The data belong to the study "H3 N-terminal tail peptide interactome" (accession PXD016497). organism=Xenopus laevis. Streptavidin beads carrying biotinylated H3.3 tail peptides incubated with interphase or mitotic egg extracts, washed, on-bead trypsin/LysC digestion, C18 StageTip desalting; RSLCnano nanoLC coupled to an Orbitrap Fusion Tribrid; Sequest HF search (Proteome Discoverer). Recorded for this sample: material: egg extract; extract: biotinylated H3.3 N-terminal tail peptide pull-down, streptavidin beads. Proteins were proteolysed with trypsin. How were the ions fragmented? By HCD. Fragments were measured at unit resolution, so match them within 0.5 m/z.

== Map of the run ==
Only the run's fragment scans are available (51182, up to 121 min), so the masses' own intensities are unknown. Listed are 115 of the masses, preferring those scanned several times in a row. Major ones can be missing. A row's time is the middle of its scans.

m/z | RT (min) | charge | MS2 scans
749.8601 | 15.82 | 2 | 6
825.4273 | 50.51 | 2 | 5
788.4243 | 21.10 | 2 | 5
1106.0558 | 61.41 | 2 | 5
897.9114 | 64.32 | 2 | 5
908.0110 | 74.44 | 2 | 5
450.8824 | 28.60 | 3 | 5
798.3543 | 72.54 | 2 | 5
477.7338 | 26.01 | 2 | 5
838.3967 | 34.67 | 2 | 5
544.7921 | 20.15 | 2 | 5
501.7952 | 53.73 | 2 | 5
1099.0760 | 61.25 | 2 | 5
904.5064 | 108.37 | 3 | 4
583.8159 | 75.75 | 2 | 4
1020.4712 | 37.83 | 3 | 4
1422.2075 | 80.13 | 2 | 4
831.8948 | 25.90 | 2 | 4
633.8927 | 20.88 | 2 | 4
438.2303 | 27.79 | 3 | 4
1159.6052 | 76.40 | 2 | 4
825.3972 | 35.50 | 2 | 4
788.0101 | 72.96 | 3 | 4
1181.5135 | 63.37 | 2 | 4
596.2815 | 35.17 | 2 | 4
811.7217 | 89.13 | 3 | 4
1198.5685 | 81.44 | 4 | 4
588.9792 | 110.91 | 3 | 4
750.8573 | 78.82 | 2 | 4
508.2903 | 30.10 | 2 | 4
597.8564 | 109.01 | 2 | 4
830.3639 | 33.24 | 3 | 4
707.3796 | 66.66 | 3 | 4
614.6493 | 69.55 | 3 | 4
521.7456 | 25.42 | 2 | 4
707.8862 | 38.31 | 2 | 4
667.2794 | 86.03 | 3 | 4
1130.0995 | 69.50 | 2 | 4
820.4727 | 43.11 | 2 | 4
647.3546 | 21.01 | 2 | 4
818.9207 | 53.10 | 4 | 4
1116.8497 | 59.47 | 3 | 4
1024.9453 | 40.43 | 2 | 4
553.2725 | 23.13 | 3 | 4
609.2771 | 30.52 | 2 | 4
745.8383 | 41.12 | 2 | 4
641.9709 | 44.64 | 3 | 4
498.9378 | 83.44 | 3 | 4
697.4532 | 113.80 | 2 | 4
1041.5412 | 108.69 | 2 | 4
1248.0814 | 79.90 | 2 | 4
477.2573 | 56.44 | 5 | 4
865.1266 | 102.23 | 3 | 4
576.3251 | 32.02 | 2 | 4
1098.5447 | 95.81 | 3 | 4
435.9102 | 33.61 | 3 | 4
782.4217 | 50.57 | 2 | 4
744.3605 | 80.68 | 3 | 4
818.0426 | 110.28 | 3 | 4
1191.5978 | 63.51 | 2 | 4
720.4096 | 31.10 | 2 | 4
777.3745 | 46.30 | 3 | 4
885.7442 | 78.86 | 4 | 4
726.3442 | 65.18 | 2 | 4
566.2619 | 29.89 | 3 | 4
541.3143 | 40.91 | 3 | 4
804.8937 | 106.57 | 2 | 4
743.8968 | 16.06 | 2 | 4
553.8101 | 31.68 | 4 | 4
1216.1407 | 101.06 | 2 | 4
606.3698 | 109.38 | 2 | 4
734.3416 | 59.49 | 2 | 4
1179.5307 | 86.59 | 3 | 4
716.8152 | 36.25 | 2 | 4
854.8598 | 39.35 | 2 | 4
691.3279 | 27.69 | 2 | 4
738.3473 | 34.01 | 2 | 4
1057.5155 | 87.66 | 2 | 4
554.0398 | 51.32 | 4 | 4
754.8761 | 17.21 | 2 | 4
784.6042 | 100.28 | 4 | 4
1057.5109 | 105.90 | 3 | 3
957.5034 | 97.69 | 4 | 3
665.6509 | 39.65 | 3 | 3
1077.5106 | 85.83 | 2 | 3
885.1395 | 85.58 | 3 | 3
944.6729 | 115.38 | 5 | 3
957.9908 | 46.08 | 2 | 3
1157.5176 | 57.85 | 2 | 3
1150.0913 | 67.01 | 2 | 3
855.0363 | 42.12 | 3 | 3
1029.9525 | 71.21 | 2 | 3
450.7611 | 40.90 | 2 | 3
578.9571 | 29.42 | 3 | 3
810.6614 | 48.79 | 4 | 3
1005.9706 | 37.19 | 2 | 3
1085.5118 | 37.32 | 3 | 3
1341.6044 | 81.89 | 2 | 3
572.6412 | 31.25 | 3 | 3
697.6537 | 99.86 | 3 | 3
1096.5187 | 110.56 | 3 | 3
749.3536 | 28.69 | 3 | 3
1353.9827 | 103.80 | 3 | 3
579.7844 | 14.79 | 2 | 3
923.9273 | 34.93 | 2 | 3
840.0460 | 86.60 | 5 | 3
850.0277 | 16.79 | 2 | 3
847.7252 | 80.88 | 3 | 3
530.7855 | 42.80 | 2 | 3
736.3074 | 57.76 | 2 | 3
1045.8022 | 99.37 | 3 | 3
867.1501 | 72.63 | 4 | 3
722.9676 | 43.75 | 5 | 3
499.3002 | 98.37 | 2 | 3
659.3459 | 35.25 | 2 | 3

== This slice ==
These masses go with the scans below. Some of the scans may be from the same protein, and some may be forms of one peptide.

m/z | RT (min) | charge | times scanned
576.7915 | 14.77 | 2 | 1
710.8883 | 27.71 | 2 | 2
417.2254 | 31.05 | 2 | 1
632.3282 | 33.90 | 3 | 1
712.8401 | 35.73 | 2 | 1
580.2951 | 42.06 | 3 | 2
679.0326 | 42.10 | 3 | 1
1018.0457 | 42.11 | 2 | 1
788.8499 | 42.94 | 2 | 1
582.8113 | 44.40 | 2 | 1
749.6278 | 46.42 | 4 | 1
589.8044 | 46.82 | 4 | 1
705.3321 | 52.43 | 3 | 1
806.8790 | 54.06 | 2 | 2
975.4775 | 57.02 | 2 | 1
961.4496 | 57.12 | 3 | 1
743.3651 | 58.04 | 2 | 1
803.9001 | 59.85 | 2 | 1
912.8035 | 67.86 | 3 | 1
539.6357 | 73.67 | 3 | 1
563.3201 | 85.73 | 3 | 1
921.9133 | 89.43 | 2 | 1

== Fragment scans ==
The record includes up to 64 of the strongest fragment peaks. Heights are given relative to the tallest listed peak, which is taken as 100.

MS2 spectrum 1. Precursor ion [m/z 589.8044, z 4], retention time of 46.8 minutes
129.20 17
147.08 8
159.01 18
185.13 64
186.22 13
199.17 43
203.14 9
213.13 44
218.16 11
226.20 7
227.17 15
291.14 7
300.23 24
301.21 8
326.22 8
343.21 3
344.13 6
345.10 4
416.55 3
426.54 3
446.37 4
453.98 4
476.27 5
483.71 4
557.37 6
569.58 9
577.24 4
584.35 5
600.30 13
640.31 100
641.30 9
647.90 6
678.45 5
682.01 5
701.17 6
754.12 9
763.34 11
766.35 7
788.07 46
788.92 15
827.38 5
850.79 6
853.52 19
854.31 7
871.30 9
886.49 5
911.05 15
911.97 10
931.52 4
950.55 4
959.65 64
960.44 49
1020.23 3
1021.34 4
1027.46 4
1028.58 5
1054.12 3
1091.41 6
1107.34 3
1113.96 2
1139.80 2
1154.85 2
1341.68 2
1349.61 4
Ions assigned:
129.20: y1-H2O
147.08: y1
185.13: a2
213.13: b2
218.16: y2
326.22: b3
446.37: y8 2+
476.27: y4
577.24: y5
640.31: y17 3+
763.34: y7
788.07: y14 2+
853.52: y15 2+
911.05: y16 2+
950.55: y17-H2O 2+
959.65: y17 2+
1091.41: y10
1349.61: y12
Peptide matches:
#1 VILIPDMPKEEAEKDATEEAK | 99%

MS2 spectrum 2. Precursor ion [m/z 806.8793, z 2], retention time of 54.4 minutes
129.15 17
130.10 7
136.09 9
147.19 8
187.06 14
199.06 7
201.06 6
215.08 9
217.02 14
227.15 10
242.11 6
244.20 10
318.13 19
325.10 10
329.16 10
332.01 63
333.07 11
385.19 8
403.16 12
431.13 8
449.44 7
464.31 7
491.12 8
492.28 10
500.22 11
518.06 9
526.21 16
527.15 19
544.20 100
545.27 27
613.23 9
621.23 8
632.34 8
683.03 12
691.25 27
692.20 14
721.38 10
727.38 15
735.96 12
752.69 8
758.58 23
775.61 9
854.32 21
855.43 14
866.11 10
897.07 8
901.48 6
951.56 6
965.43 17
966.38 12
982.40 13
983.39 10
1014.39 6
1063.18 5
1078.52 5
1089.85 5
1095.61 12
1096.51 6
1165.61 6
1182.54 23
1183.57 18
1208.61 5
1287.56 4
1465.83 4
Ions assigned:
136.09: imm Y
147.19: y1
187.06: y2-NH3
199.06: b2-H2O
217.02: b2
318.13: y3
332.01: b3
403.16: a4
431.13: b4
500.22: b5-H2O
518.06: b5
526.21: y5-H2O
527.15: y5-NH3
544.20: y5
545.27: y5 M+1
613.23: b6-H2O
632.34: y11-H2O 2+
691.25: y6
692.20: y6 M+1
854.32: y7
855.43: y7 M+1
965.43: y8-NH3
966.38: y8-NH3 M+1
982.40: y8
983.39: y8 M+1
1078.52: y9-NH3
1095.61: y9
1096.51: y9 M+1
1165.61: y10-NH3
1182.54: y10
1183.57: y10 M+1
Peptide matches:
#1 TDDVSLQYFPENGK | 99%

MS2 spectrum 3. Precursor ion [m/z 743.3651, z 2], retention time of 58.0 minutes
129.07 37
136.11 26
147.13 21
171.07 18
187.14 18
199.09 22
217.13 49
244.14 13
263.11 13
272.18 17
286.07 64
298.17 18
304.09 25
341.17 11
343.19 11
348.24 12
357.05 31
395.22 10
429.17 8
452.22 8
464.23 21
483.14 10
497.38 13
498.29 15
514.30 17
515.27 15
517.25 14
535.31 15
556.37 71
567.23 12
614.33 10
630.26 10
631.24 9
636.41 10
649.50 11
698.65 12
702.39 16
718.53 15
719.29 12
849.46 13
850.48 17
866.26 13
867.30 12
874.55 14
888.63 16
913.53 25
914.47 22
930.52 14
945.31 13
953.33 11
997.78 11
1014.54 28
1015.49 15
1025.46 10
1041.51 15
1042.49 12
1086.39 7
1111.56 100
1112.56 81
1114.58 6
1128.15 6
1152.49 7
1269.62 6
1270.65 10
Ions assigned:
129.07: y1-H2O
147.13: y1
199.09: b2-H2O
217.13: b2
286.07: b3-H2O
304.09: b3
357.05: b4-H2O
464.23: y4
517.25: y5-H2O
535.31: y5
556.37: y11 2+
630.26: b7
913.53: y9
1014.54: y10
1015.49: y10 M+1
1111.56: y11
1112.56: y11 M+1
1152.49: b12-NH3
1269.62: y13
Peptide matches:
#1 TDSAPTGSSFAFGLK | 99%

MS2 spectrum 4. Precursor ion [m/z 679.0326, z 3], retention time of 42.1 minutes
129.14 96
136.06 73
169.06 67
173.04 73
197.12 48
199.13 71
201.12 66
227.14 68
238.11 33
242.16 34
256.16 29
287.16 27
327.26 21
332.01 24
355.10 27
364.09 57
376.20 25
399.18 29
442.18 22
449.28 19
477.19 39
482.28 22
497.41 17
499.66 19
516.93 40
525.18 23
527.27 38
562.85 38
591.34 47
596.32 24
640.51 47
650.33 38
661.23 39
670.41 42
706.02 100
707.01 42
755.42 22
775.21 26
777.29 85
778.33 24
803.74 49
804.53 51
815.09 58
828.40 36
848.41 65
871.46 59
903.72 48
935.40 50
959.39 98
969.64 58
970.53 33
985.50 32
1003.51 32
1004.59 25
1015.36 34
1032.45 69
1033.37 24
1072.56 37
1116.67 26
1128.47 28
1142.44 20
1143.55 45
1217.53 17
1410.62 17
Ions assigned:
136.06: imm Y
173.04: a2
201.12: b2
364.09: b3
376.20: y3
449.28: a4
477.19: y4 or b4
516.93: y10 2+
591.34: y5
650.33: y18 3+
777.29: y7
778.33: y7 M+1
848.41: y8
935.40: y9
1003.51: b9
1004.59: b9 M+1
1032.45: y10
1033.37: y10 M+1
Peptide matches:
#1 SLYIKPSLTPSAVSNTNSR | 99%

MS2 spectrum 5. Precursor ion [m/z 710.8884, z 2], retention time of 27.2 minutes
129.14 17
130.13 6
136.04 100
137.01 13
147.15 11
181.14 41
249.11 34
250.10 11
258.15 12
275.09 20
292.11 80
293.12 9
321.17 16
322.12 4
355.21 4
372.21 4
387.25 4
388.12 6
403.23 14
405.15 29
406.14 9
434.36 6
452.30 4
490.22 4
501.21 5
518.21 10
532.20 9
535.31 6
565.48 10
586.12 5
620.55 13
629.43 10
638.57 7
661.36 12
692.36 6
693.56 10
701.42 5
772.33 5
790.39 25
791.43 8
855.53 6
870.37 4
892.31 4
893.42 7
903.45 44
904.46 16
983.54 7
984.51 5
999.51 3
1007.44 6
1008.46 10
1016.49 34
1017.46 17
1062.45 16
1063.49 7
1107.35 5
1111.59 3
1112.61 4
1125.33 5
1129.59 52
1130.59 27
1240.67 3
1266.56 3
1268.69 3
Ions assigned:
129.14: y1-H2O
147.15: y1
258.15: y2-NH3
275.09: y2 or b2-NH3
292.11: b2
387.25: b3-H2O
388.12: b3-NH3
403.23: y3
405.15: b3
406.14: b3 M+1
452.30: y7 2+
490.22: a4
501.21: b4-NH3
518.21: b4
532.20: y4
565.48: y9 2+
620.55: y10-H2O 2+
629.43: y10 2+
661.36: y5
772.33: y6-H2O
790.39: y6
791.43: y6 M+1
903.45: y7
904.46: y7 M+1
999.51: y8-NH3
1016.49: y8
1017.46: y8 M+1
1111.59: y9-H2O
1112.61: y9-NH3
1129.59: y9
1130.59: y9 M+1
1240.67: y10-NH3
Peptide matches:
#1 YQLLIEEEKQK | 99%

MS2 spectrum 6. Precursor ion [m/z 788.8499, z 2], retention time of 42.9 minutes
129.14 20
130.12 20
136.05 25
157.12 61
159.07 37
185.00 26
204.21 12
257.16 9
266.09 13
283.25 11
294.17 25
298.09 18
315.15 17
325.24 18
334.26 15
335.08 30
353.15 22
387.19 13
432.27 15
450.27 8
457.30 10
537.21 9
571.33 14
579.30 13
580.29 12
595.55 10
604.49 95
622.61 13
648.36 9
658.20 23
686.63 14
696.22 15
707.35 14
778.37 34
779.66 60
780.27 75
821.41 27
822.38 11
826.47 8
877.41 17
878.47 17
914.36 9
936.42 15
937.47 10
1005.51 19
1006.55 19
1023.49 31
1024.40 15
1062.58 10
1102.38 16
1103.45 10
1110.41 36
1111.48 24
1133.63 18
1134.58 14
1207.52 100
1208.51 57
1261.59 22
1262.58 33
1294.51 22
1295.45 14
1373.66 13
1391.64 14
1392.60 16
Ions assigned:
129.14: y1-H2O
136.05: imm Y
266.09: b3-NH3
283.25: b3
294.17: y2
353.15: b4-NH3
450.27: b5-NH3
457.30: y3
537.21: b6-NH3
571.33: y4
604.49: y10 2+
658.20: y5
696.22: y12 2+
780.27: prec-H2O 2+
821.41: y6
822.38: y6 M+1
936.42: y7
937.47: y7 M+1
1005.51: y8-H2O
1006.55: b10
1023.49: y8
1024.40: y8 M+1
1102.38: b11-H2O
1110.41: y9
1111.48: y9 M+1
1207.52: y10
1208.51: y10 M+1
1294.51: y11
1295.45: y11 M+1
1373.66: y12-H2O
1391.64: y12
Peptide matches:
#1 QGPSPSSDYSNYFK | 99%

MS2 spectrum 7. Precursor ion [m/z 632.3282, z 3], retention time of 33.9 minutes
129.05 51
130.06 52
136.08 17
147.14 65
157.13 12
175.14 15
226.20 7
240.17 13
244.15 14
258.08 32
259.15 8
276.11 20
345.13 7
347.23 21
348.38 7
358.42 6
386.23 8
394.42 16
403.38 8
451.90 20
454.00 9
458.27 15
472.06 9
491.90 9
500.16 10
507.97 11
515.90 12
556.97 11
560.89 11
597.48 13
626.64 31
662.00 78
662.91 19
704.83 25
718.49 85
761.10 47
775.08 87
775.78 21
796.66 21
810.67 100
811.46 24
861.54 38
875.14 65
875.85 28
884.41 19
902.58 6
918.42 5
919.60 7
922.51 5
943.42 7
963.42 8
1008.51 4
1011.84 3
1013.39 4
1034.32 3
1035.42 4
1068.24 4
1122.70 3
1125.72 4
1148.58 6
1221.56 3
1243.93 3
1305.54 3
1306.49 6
Ions assigned:
129.05: a1 or y1-H2O
130.06: y1-NH3
136.08: imm Y
147.14: y1
276.11: y2
347.23: y3
394.42: b6 2+
451.90: b7 2+
500.16: b4
515.90: b8 2+
597.48: b9 2+
626.64: prec-H2O 3+
662.00: b10 2+
718.49: b11 2+
775.08: b12 2+
810.67: b13 2+
875.14: b14 2+
884.41: b7-H2O
902.58: b7
1305.54: b10-NH3
Peptide matches:
#1 RLTEMRDQYELLAEK | 99%

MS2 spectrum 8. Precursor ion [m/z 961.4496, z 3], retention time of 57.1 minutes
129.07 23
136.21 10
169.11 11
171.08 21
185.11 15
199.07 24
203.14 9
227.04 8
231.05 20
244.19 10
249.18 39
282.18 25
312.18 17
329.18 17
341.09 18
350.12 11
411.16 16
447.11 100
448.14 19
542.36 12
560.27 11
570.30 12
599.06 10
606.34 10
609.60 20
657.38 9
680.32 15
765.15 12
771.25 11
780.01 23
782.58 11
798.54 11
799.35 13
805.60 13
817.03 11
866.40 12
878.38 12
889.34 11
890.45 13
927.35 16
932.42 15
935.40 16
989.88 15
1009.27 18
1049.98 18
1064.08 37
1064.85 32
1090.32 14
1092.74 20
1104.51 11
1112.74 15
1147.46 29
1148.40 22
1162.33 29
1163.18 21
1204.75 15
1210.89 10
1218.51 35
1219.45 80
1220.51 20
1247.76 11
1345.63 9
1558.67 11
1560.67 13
Ions assigned:
199.07: b2-NH3
231.05: y2-H2O
249.18: y2
350.12: y3
411.16: b4-H2O
447.11: y4
448.14: y4 M+1
560.27: y5
780.01: b15 2+
866.40: y8-H2O
878.38: b17 2+
935.40: b18 2+
1064.08: b20 2+
1112.74: b21 2+
1147.46: b10
1148.40: b10 M+1
1162.33: b22 2+
1218.51: b11 or b23 2+
1558.67: b15
Peptide matches:
#1 KSRGDVEMEDAPAGDPVDEQPVLPTTE | 90%

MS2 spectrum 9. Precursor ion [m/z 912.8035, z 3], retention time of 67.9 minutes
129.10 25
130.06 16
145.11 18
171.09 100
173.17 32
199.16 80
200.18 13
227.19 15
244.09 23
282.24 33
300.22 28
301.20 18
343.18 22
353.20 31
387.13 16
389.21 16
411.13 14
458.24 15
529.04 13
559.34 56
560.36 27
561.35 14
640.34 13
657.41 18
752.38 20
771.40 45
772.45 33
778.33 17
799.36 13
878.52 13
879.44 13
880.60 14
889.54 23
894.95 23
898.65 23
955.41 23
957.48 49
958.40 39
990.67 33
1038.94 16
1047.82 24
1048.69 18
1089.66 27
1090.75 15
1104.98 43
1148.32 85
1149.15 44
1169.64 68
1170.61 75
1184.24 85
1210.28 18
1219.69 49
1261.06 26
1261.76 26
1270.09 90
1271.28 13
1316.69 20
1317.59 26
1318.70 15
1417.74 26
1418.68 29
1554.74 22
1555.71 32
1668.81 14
Ions assigned:
171.09: a2
199.16: b2
282.24: b3-H2O
300.22: b3
353.20: b4-H2O
389.21: y3
559.34: y5
560.36: y5 M+1
657.41: y6-NH3
771.40: y7
778.33: y14 2+
889.54: y16-H2O 2+
898.65: y16 2+
955.41: y17 2+
957.48: y9
990.67: y18 2+
1047.82: y19 2+
1089.66: b21 2+
1104.98: y20 2+
1148.32: y21 2+
1169.64: y11
1210.28: y23-H2O 2+
1270.09: y24 2+
1316.69: y12
1417.74: y13
1418.68: y13 M+1
1554.74: y14
Peptide matches:
#1 VVTAASNNAIQLHTFPDGEPDGILTR | 99%

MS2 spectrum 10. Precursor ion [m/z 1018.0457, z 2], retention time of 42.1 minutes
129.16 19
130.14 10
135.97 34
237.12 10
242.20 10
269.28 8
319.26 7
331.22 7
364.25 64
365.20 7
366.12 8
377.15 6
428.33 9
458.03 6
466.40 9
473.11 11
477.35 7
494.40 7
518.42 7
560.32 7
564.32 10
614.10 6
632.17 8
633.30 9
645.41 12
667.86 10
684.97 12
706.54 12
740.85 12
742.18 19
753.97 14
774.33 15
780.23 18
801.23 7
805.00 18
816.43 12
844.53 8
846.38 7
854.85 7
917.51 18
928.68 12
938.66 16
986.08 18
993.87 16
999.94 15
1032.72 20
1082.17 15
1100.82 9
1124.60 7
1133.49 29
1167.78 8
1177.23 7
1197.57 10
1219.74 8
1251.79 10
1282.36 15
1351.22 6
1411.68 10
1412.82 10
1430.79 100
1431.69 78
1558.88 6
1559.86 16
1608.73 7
Ions assigned:
135.97: imm Y
364.25: b3
365.20: b3 M+1
780.23: y15 2+ or b15 2+
917.51: y9-H2O
1032.72: y10
1100.82: b10
1133.49: y11
1430.79: y14
1431.69: y14 M+1
Peptide matches:
#1 SLYIKPSLTPSAVSNTNSR | 90%

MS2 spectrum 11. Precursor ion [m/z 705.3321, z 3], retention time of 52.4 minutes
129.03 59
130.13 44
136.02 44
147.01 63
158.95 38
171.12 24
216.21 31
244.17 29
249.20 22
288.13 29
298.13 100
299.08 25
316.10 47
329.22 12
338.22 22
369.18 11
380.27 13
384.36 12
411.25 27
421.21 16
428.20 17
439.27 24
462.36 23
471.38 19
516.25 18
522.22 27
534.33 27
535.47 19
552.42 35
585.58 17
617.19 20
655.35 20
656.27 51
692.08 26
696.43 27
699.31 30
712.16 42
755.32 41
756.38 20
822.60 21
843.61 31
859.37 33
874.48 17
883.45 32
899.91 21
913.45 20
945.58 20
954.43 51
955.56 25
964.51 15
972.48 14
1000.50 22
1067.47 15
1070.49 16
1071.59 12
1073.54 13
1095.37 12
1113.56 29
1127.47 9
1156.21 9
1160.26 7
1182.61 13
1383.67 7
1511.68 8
Ions assigned:
158.95: imm W
288.13: a2
298.13: b2-H2O
316.10: b2
411.25: b3-H2O
516.25: b4
534.33: y10 2+
656.27: y6
692.08: y13 2+
699.31: prec-H2O 3+
755.32: y7
843.61: y16 2+
883.45: y8
899.91: y17 2+
954.43: y9
955.56: y9 M+1
964.51: y18 2+
1067.47: y10
1511.68: y14
Peptide matches:
#1 WELSSEGEEIAQVGSHEAR | 99%

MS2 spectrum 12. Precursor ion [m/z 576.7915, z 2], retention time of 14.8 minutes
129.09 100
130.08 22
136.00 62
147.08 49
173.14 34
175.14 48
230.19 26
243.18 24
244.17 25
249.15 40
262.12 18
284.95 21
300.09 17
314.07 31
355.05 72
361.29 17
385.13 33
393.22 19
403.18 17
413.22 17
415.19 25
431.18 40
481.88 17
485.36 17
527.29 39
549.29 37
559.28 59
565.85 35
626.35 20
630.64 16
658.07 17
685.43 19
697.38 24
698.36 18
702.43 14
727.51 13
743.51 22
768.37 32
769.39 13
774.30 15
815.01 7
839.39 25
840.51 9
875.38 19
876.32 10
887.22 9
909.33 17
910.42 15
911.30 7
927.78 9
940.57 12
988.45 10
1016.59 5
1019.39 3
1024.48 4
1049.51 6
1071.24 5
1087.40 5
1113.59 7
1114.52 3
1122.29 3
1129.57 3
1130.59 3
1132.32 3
Ions assigned:
175.14: y1
243.18: b2
314.07: b3
385.13: b4
527.29: y4 or b6
626.35: y5 or b7
697.38: y6
768.37: y7
769.39: y7 M+1
839.39: y8
840.51: y8 M+1
Peptide matches:
#1 [Acetyl]-AEAAAAVSQHR | 99%

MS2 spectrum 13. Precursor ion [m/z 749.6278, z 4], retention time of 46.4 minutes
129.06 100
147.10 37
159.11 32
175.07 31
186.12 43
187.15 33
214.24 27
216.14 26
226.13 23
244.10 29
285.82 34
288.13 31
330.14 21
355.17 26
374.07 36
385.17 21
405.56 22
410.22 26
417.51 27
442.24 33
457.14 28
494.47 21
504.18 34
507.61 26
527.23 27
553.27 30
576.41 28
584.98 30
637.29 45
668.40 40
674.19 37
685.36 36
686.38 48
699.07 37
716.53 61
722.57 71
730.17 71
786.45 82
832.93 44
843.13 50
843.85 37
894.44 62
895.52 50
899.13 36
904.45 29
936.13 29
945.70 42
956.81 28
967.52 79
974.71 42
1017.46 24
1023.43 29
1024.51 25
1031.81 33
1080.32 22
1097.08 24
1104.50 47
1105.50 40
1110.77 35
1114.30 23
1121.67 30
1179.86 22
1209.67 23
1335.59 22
Ions assigned:
129.06: y1-H2O
147.10: y1
159.11: a2
216.14: a3
226.13: y2-H2O or b3-H2O
244.10: y2 or b3
285.82: y5 2+
355.17: b4-NH3
385.17: y7 2+
442.24: y4
507.61: b11 2+
553.27: y5-NH3
674.19: b8
1114.30: b22 2+
Peptide matches:
#1 GEGKSASGPELPPEYLTSPLSQ[Deamidated]QAQTPPK | 40%
#2 GEGKSASGPELPPEYLTSPLSQQ[Deamidated]AQTPPK | 15%
#3 GEGKSASGPELPPEYLTSPLSQQAQ[Deamidated]TPPK | 15%
The site of the modification is ambiguous.

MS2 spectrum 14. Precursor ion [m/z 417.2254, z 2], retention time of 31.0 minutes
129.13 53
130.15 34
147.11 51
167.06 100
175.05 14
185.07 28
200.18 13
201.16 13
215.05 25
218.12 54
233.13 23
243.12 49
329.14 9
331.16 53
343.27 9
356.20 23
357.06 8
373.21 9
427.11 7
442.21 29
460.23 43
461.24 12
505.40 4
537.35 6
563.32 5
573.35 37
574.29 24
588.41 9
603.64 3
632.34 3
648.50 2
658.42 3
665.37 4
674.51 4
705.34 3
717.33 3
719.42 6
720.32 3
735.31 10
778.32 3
Ions assigned:
129.13: y1-H2O
147.11: y1
200.18: y2-H2O
218.12: y2
233.13: a2
243.12: b2-H2O
331.16: y3
356.20: b3-H2O
442.21: y4-H2O
460.23: y4
461.24: y4 M+1
573.35: y5
Peptide matches:
#1 EMLELAK | 99%

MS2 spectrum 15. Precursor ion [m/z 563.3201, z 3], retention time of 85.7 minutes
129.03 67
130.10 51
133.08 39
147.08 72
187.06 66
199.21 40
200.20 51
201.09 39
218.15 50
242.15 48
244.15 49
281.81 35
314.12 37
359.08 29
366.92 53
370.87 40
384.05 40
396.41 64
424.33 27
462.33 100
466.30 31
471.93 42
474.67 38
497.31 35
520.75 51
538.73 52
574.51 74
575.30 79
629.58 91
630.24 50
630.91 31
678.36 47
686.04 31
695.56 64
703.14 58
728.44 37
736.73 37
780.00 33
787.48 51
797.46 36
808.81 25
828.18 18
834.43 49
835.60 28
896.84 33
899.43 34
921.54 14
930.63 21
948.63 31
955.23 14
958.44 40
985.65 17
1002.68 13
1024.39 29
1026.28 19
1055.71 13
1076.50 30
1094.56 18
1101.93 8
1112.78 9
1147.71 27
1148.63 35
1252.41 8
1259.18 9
Ions assigned:
129.03: y1-H2O
147.08: y1
187.06: b2
218.15: y2
462.33: y4
474.67: y8 2+
538.73: y9 2+
574.51: y10 2+
575.30: y5
780.00: y14 2+
834.43: y7
835.60: y7 M+1
985.65: b9
1076.50: y9
1147.71: y10
Peptide matches:
#1 EGLLQAELMKLPFAK | 99%

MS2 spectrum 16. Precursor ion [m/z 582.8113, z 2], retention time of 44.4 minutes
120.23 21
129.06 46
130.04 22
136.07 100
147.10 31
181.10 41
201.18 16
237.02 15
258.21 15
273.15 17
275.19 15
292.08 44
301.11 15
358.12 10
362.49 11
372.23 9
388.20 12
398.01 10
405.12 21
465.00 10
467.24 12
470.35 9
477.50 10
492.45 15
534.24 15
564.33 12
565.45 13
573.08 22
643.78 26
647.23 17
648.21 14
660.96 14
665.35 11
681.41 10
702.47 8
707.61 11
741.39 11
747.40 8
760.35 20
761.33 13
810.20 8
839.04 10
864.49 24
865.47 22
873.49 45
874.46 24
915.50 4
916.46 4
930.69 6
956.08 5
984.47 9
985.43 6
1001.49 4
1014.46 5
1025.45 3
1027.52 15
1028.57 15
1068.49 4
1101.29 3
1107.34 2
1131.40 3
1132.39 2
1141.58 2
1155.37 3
Compared with scan 5, the neutral mass is about 256.15 Da lighter. Recurring here: that scan's b2 and y1. Shifted by that mass: scan 5's y6 to 534.24 (y4 here), y7 to 647.23 (y5 here), y9 to 873.49 (y7 here).
Ions assigned:
129.06: y1-H2O
147.10: y1
275.19: b2-NH3
292.08: b2
388.20: b3-NH3 or y3-NH3
405.12: y3 or b3
534.24: y4
647.23: y5
760.35: y6 or b6
873.49: y7
874.46: y7 M+1
984.47: y8-NH3
985.43: y8-NH3 M+1
Peptide matches:
#1 YQLLIEEEK | 99%

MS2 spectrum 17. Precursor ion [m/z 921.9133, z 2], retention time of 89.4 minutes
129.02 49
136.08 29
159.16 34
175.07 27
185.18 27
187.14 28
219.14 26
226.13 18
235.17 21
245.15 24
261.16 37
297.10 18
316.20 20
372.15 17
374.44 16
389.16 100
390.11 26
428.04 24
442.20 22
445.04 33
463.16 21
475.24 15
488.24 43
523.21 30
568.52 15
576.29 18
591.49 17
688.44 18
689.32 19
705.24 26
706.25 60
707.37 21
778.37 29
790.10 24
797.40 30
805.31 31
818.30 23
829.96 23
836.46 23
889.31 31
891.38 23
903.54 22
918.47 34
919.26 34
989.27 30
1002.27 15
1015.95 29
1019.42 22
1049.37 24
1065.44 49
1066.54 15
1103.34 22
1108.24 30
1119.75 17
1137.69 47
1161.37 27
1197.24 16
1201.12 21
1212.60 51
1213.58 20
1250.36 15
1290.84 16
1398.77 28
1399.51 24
Ions assigned:
129.02: y1-H2O
187.14: b2
261.16: y2
316.20: b3
374.44: y3
445.04: b4
778.37: b6
918.47: y8
1065.44: y9
1066.54: y9 M+1
1212.60: y10
1213.58: y10 M+1
1398.77: y11
Peptide matches:
#1 DAEEWFFAQSEELNK | 99%

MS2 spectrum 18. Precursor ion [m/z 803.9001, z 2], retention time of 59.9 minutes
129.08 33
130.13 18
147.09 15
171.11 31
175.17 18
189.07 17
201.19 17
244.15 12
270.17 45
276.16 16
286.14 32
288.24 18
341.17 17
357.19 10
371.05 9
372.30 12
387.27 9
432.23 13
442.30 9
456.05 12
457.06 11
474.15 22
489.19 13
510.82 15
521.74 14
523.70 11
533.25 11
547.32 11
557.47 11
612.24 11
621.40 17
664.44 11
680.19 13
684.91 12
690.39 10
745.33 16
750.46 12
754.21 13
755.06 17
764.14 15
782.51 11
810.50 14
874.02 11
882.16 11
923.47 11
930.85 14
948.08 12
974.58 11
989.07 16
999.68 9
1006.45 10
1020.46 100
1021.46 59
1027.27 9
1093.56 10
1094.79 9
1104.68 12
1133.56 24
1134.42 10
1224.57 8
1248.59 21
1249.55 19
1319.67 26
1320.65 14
Ions assigned:
129.08: y1-H2O
147.09: y1
171.11: b2-H2O
189.07: b2
270.17: b3-H2O
276.16: y2
288.24: b3
341.17: b4-H2O
357.19: y3-H2O
432.23: y4
474.15: b5
510.82: y9 2+
533.25: y5
923.47: y8
1020.46: y9
1021.46: y9 M+1
1133.56: y10
1134.42: y10 M+1
1248.59: y11
1249.55: y11 M+1
1319.67: y12
1320.65: y12 M+1
Peptide matches:
#1 STVADLPNEFTGVEK | 99%

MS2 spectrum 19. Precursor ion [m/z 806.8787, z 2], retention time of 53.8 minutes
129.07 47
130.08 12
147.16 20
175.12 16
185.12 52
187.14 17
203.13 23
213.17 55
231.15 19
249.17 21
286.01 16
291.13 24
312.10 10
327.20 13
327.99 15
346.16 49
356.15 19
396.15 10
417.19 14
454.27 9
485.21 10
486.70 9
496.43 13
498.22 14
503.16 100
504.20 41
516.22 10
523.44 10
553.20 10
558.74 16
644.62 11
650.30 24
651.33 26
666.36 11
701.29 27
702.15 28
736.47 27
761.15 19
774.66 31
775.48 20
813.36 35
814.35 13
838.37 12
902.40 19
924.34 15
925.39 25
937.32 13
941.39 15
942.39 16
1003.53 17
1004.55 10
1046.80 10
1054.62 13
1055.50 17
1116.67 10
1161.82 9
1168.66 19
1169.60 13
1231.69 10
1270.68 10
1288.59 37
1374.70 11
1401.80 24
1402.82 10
Ions assigned:
129.07: y1-H2O
147.16: y1
187.14: y2-NH3
203.13: a2
213.17: b2-H2O
231.15: b2
291.13: y3
346.16: b3
417.19: a4
485.21: y5-H2O
503.16: y5
504.20: y5 M+1
650.30: y6
813.36: y7
814.35: y7 M+1
941.39: y8
1054.62: y9
1168.66: y10
1169.60: y10 M+1
Peptide matches:
#1 TEDVNLQYFPDSGK | 99%

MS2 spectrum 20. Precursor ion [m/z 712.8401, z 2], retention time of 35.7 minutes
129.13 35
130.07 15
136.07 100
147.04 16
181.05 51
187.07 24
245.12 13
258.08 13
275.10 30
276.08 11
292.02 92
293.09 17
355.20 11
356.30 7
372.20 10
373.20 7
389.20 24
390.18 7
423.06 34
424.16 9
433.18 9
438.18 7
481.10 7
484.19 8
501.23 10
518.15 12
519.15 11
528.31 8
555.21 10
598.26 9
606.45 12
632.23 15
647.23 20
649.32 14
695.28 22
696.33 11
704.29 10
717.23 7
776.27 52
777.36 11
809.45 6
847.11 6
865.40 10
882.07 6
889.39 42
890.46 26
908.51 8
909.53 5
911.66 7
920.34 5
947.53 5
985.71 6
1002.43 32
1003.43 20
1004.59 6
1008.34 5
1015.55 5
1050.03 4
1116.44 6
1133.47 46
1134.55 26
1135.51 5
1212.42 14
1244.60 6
Ions assigned:
129.13: y1-H2O
147.04: y1
258.08: y2-NH3
275.10: y2
292.02: b2
372.20: y3-NH3
389.20: y3
390.18: y3 M+1
423.06: b3
424.16: b3 M+1
501.23: y4-NH3
518.15: y4 or b4-H2O
632.23: b5-NH3
647.23: y5
649.32: b5
776.27: y6
777.36: y6 M+1
889.39: y7
890.46: y7 M+1
1002.43: y8
1003.43: y8 M+1
1008.34: a8
1116.44: y9-NH3
1133.47: y9
1134.55: y9 M+1
1244.60: y10-NH3
Peptide matches:
#1 YQMLIEEENQK | 99%

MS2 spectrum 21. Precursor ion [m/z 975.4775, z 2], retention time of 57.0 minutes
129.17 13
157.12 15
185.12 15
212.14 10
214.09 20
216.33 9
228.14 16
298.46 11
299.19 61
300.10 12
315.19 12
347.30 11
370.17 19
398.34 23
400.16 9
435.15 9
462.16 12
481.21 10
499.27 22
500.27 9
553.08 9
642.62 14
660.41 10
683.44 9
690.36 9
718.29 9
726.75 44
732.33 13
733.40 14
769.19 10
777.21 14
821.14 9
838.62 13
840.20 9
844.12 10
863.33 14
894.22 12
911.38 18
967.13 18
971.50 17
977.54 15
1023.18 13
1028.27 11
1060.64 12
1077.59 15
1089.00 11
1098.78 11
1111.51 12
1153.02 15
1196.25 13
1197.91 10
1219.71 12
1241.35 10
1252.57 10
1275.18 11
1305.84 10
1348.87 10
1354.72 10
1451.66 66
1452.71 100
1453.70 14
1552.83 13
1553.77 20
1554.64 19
Ions assigned:
129.17: y1-H2O
157.12: a2
185.12: b2
299.19: b3
347.30: y3
370.17: a4
398.34: b4
481.21: b5-H2O
499.27: b5
500.27: b5 M+1
726.75: y13 2+
733.40: y7
1077.59: y10
1354.72: y12
1451.66: y13
1552.83: y14
Peptide matches:
#1 ALNVTPNYSQEAEDALSK | 99%

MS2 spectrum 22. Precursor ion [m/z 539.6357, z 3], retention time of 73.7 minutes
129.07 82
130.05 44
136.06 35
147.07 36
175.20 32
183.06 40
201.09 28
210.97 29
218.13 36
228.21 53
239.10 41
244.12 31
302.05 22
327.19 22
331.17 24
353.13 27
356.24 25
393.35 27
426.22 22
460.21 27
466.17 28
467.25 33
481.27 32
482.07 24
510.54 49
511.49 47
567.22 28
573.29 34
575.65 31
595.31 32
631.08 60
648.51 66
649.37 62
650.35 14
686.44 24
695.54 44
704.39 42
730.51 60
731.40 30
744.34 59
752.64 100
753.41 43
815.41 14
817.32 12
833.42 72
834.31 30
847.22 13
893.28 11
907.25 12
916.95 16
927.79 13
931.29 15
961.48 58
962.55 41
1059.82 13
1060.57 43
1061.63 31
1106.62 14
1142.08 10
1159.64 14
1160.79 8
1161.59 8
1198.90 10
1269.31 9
Relative to scan 14, the neutral mass is about 783.45 Da heavier. Recurring here: scan 14's y1, y2, y3, y4 and y5.
Ions assigned:
129.07: y1-H2O
147.07: y1
201.09: y2-NH3
218.13: y2
228.21: b2
331.17: y3
353.13: y6 2+
460.21: y4
481.27: y8 2+
573.29: y5
631.08: y11 2+
686.44: y12-H2O 2+ or y6-H2O
695.54: y12 2+
704.39: y6
752.64: y13 2+
815.41: y7-H2O
833.42: y7
834.31: y7 M+1
961.48: y8
962.55: y8 M+1
1060.57: y9
1061.63: y9 M+1
1159.64: y10
1160.79: y10 M+1
Peptide matches:
#1 LNETVVKEMLELAK | 99%

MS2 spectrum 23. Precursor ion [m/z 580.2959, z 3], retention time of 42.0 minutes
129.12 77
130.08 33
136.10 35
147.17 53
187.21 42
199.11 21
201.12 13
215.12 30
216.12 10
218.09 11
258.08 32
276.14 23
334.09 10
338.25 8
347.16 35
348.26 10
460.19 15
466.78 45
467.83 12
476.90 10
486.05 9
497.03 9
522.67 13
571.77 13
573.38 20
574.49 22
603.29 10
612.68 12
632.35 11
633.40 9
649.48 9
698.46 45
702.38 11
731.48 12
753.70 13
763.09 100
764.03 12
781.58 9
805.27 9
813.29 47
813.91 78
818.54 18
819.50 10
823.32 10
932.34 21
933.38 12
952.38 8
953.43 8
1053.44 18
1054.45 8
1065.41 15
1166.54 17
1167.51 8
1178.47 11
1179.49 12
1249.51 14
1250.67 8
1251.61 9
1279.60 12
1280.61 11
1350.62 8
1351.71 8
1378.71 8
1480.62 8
Relative to scan 7, the neutral mass is about 156.10 Da lighter. Recurring here: scan 7's y1, y2 and y3.
Ions assigned:
129.12: y1-H2O
136.10: imm Y
147.17: y1
187.21: a2
215.12: b2
276.14: y2
347.16: y3
460.19: y4
573.38: y5
574.49: prec-H2O 3+
603.29: a5
698.46: y11 2+
702.38: y6
763.09: y12 2+
813.29: y13 2+
1166.54: b9
1167.51: b9 M+1
1279.60: b10
1280.61: b10 M+1
Peptide matches:
#1 LTEMRDQYELLAEK | 99%

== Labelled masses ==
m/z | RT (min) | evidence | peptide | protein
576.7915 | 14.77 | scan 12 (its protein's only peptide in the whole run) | [Acetyl]-AEAAAAVSQHR | rnf115.L (rests on one peptide)
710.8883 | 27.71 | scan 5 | YQLLIEEEKQK | uchl5.L
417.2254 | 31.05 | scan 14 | EMLELAK | 26S proteasome non-ATPase regulatory subunit 14 (A0A974BUX2)
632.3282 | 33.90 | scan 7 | RLTEMRDQYELLAEK | Keratin, type I cytoskeletal 19 (A0A974H2I0) (or a close relative)
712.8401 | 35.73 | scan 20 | YQMLIEEENQK | a variant or close relative of uchl5.L
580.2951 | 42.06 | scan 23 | LTEMRDQYELLAEK | Keratin, type I cytoskeletal 19 (A0A974H2I0) (or a close relative)
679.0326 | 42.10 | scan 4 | SLYIKPSLTPSAVSNTNSR | nup153
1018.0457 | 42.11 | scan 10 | SLYIKPSLTPSAVSNTNSR | nup153
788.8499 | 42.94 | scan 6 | QGPSPSSDYSNYFK | Keratin, type I cytoskeletal 19 (A0A974H2I0) (or a close relative)
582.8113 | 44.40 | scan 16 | YQLLIEEEK | uchl5.L
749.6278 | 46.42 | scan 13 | GEGKSASGPELPPEYLTSPLSQ[Deamidated]QAQTPPK (only a guess) | hgs.L, if the peptide is right
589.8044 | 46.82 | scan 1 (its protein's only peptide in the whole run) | VILIPDMPKEEAEKDATEEAK | Enoyl reductase (ER) domain-containing protein (A0A974BXQ3) (rests on one peptide)
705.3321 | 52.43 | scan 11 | WELSSEGEEIAQVGSHEAR | farsa-b
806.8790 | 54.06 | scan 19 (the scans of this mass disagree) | TEDVNLQYFPDSGK | a variant or close relative of atp1b3.L
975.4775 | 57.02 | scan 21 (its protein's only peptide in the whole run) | ALNVTPNYSQEAEDALSK | LOC431931 protein (Q6NRA9) (rests on one peptide)
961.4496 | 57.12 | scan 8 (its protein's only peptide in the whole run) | KSRGDVEMEDAPAGDPVDEQPVLPTTE | lbhd1.S (rests on one peptide)
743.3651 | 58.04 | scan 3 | TDSAPTGSSFAFGLK | nup153
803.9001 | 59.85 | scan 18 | STVADLPNEFTGVEK | ckap4.L
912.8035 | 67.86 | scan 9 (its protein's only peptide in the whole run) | VVTAASNNAIQLHTFPDGEPDGILTR | wdhd1 (rests on one peptide)
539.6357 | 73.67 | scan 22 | LNETVVKEMLELAK | 26S proteasome non-ATPase regulatory subunit 14 (A0A974BUX2)
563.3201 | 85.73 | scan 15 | EGLLQAELMKLPFAK | farsa-b
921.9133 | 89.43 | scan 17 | DAEEWFFAQSEELNK | Keratin, type I cytoskeletal 19 (A0A974H2I0) (or a close relative)

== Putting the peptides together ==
- Scans 2 and 19: 2 peptides of Sodium/potassium-transporting ATPase subunit beta (atp1b3.L, Q7ZWT4) or of its close relatives.
- Scans 3, 4 and 10: 2 peptides of Nuclear pore complex protein Nup153 (nup153, Q640Z6). These scans cover residues 390-408 and 1123-1137 of its 1605 residues.
- Scans 5, 16 and 20: 3 peptides of Ubiquitin carboxyl-terminal hydrolase (uchl5.L, Q0D260) or of its close relatives.
- Scans 6, 7, 17 and 23: 4 peptides of Keratin, type I cytoskeletal 19 (XELAEV_18043110mg, A0A974H2I0). These scans cover residues 143-156, 272-286 and 290-304 of its 412 residues.
- Scans 11 and 15: 2 peptides of Phenylalanine--tRNA ligase alpha subunit B (farsa-b, Q7SYV0). These scans cover residues 62-80 and 88-102 of its 499 residues.
- Scans 14 and 22: 2 peptides of 26S proteasome non-ATPase regulatory subunit 14 (XELAEV_18044622mg, A0A974BUX2). These scans cover residues 240-253 of its 310 residues.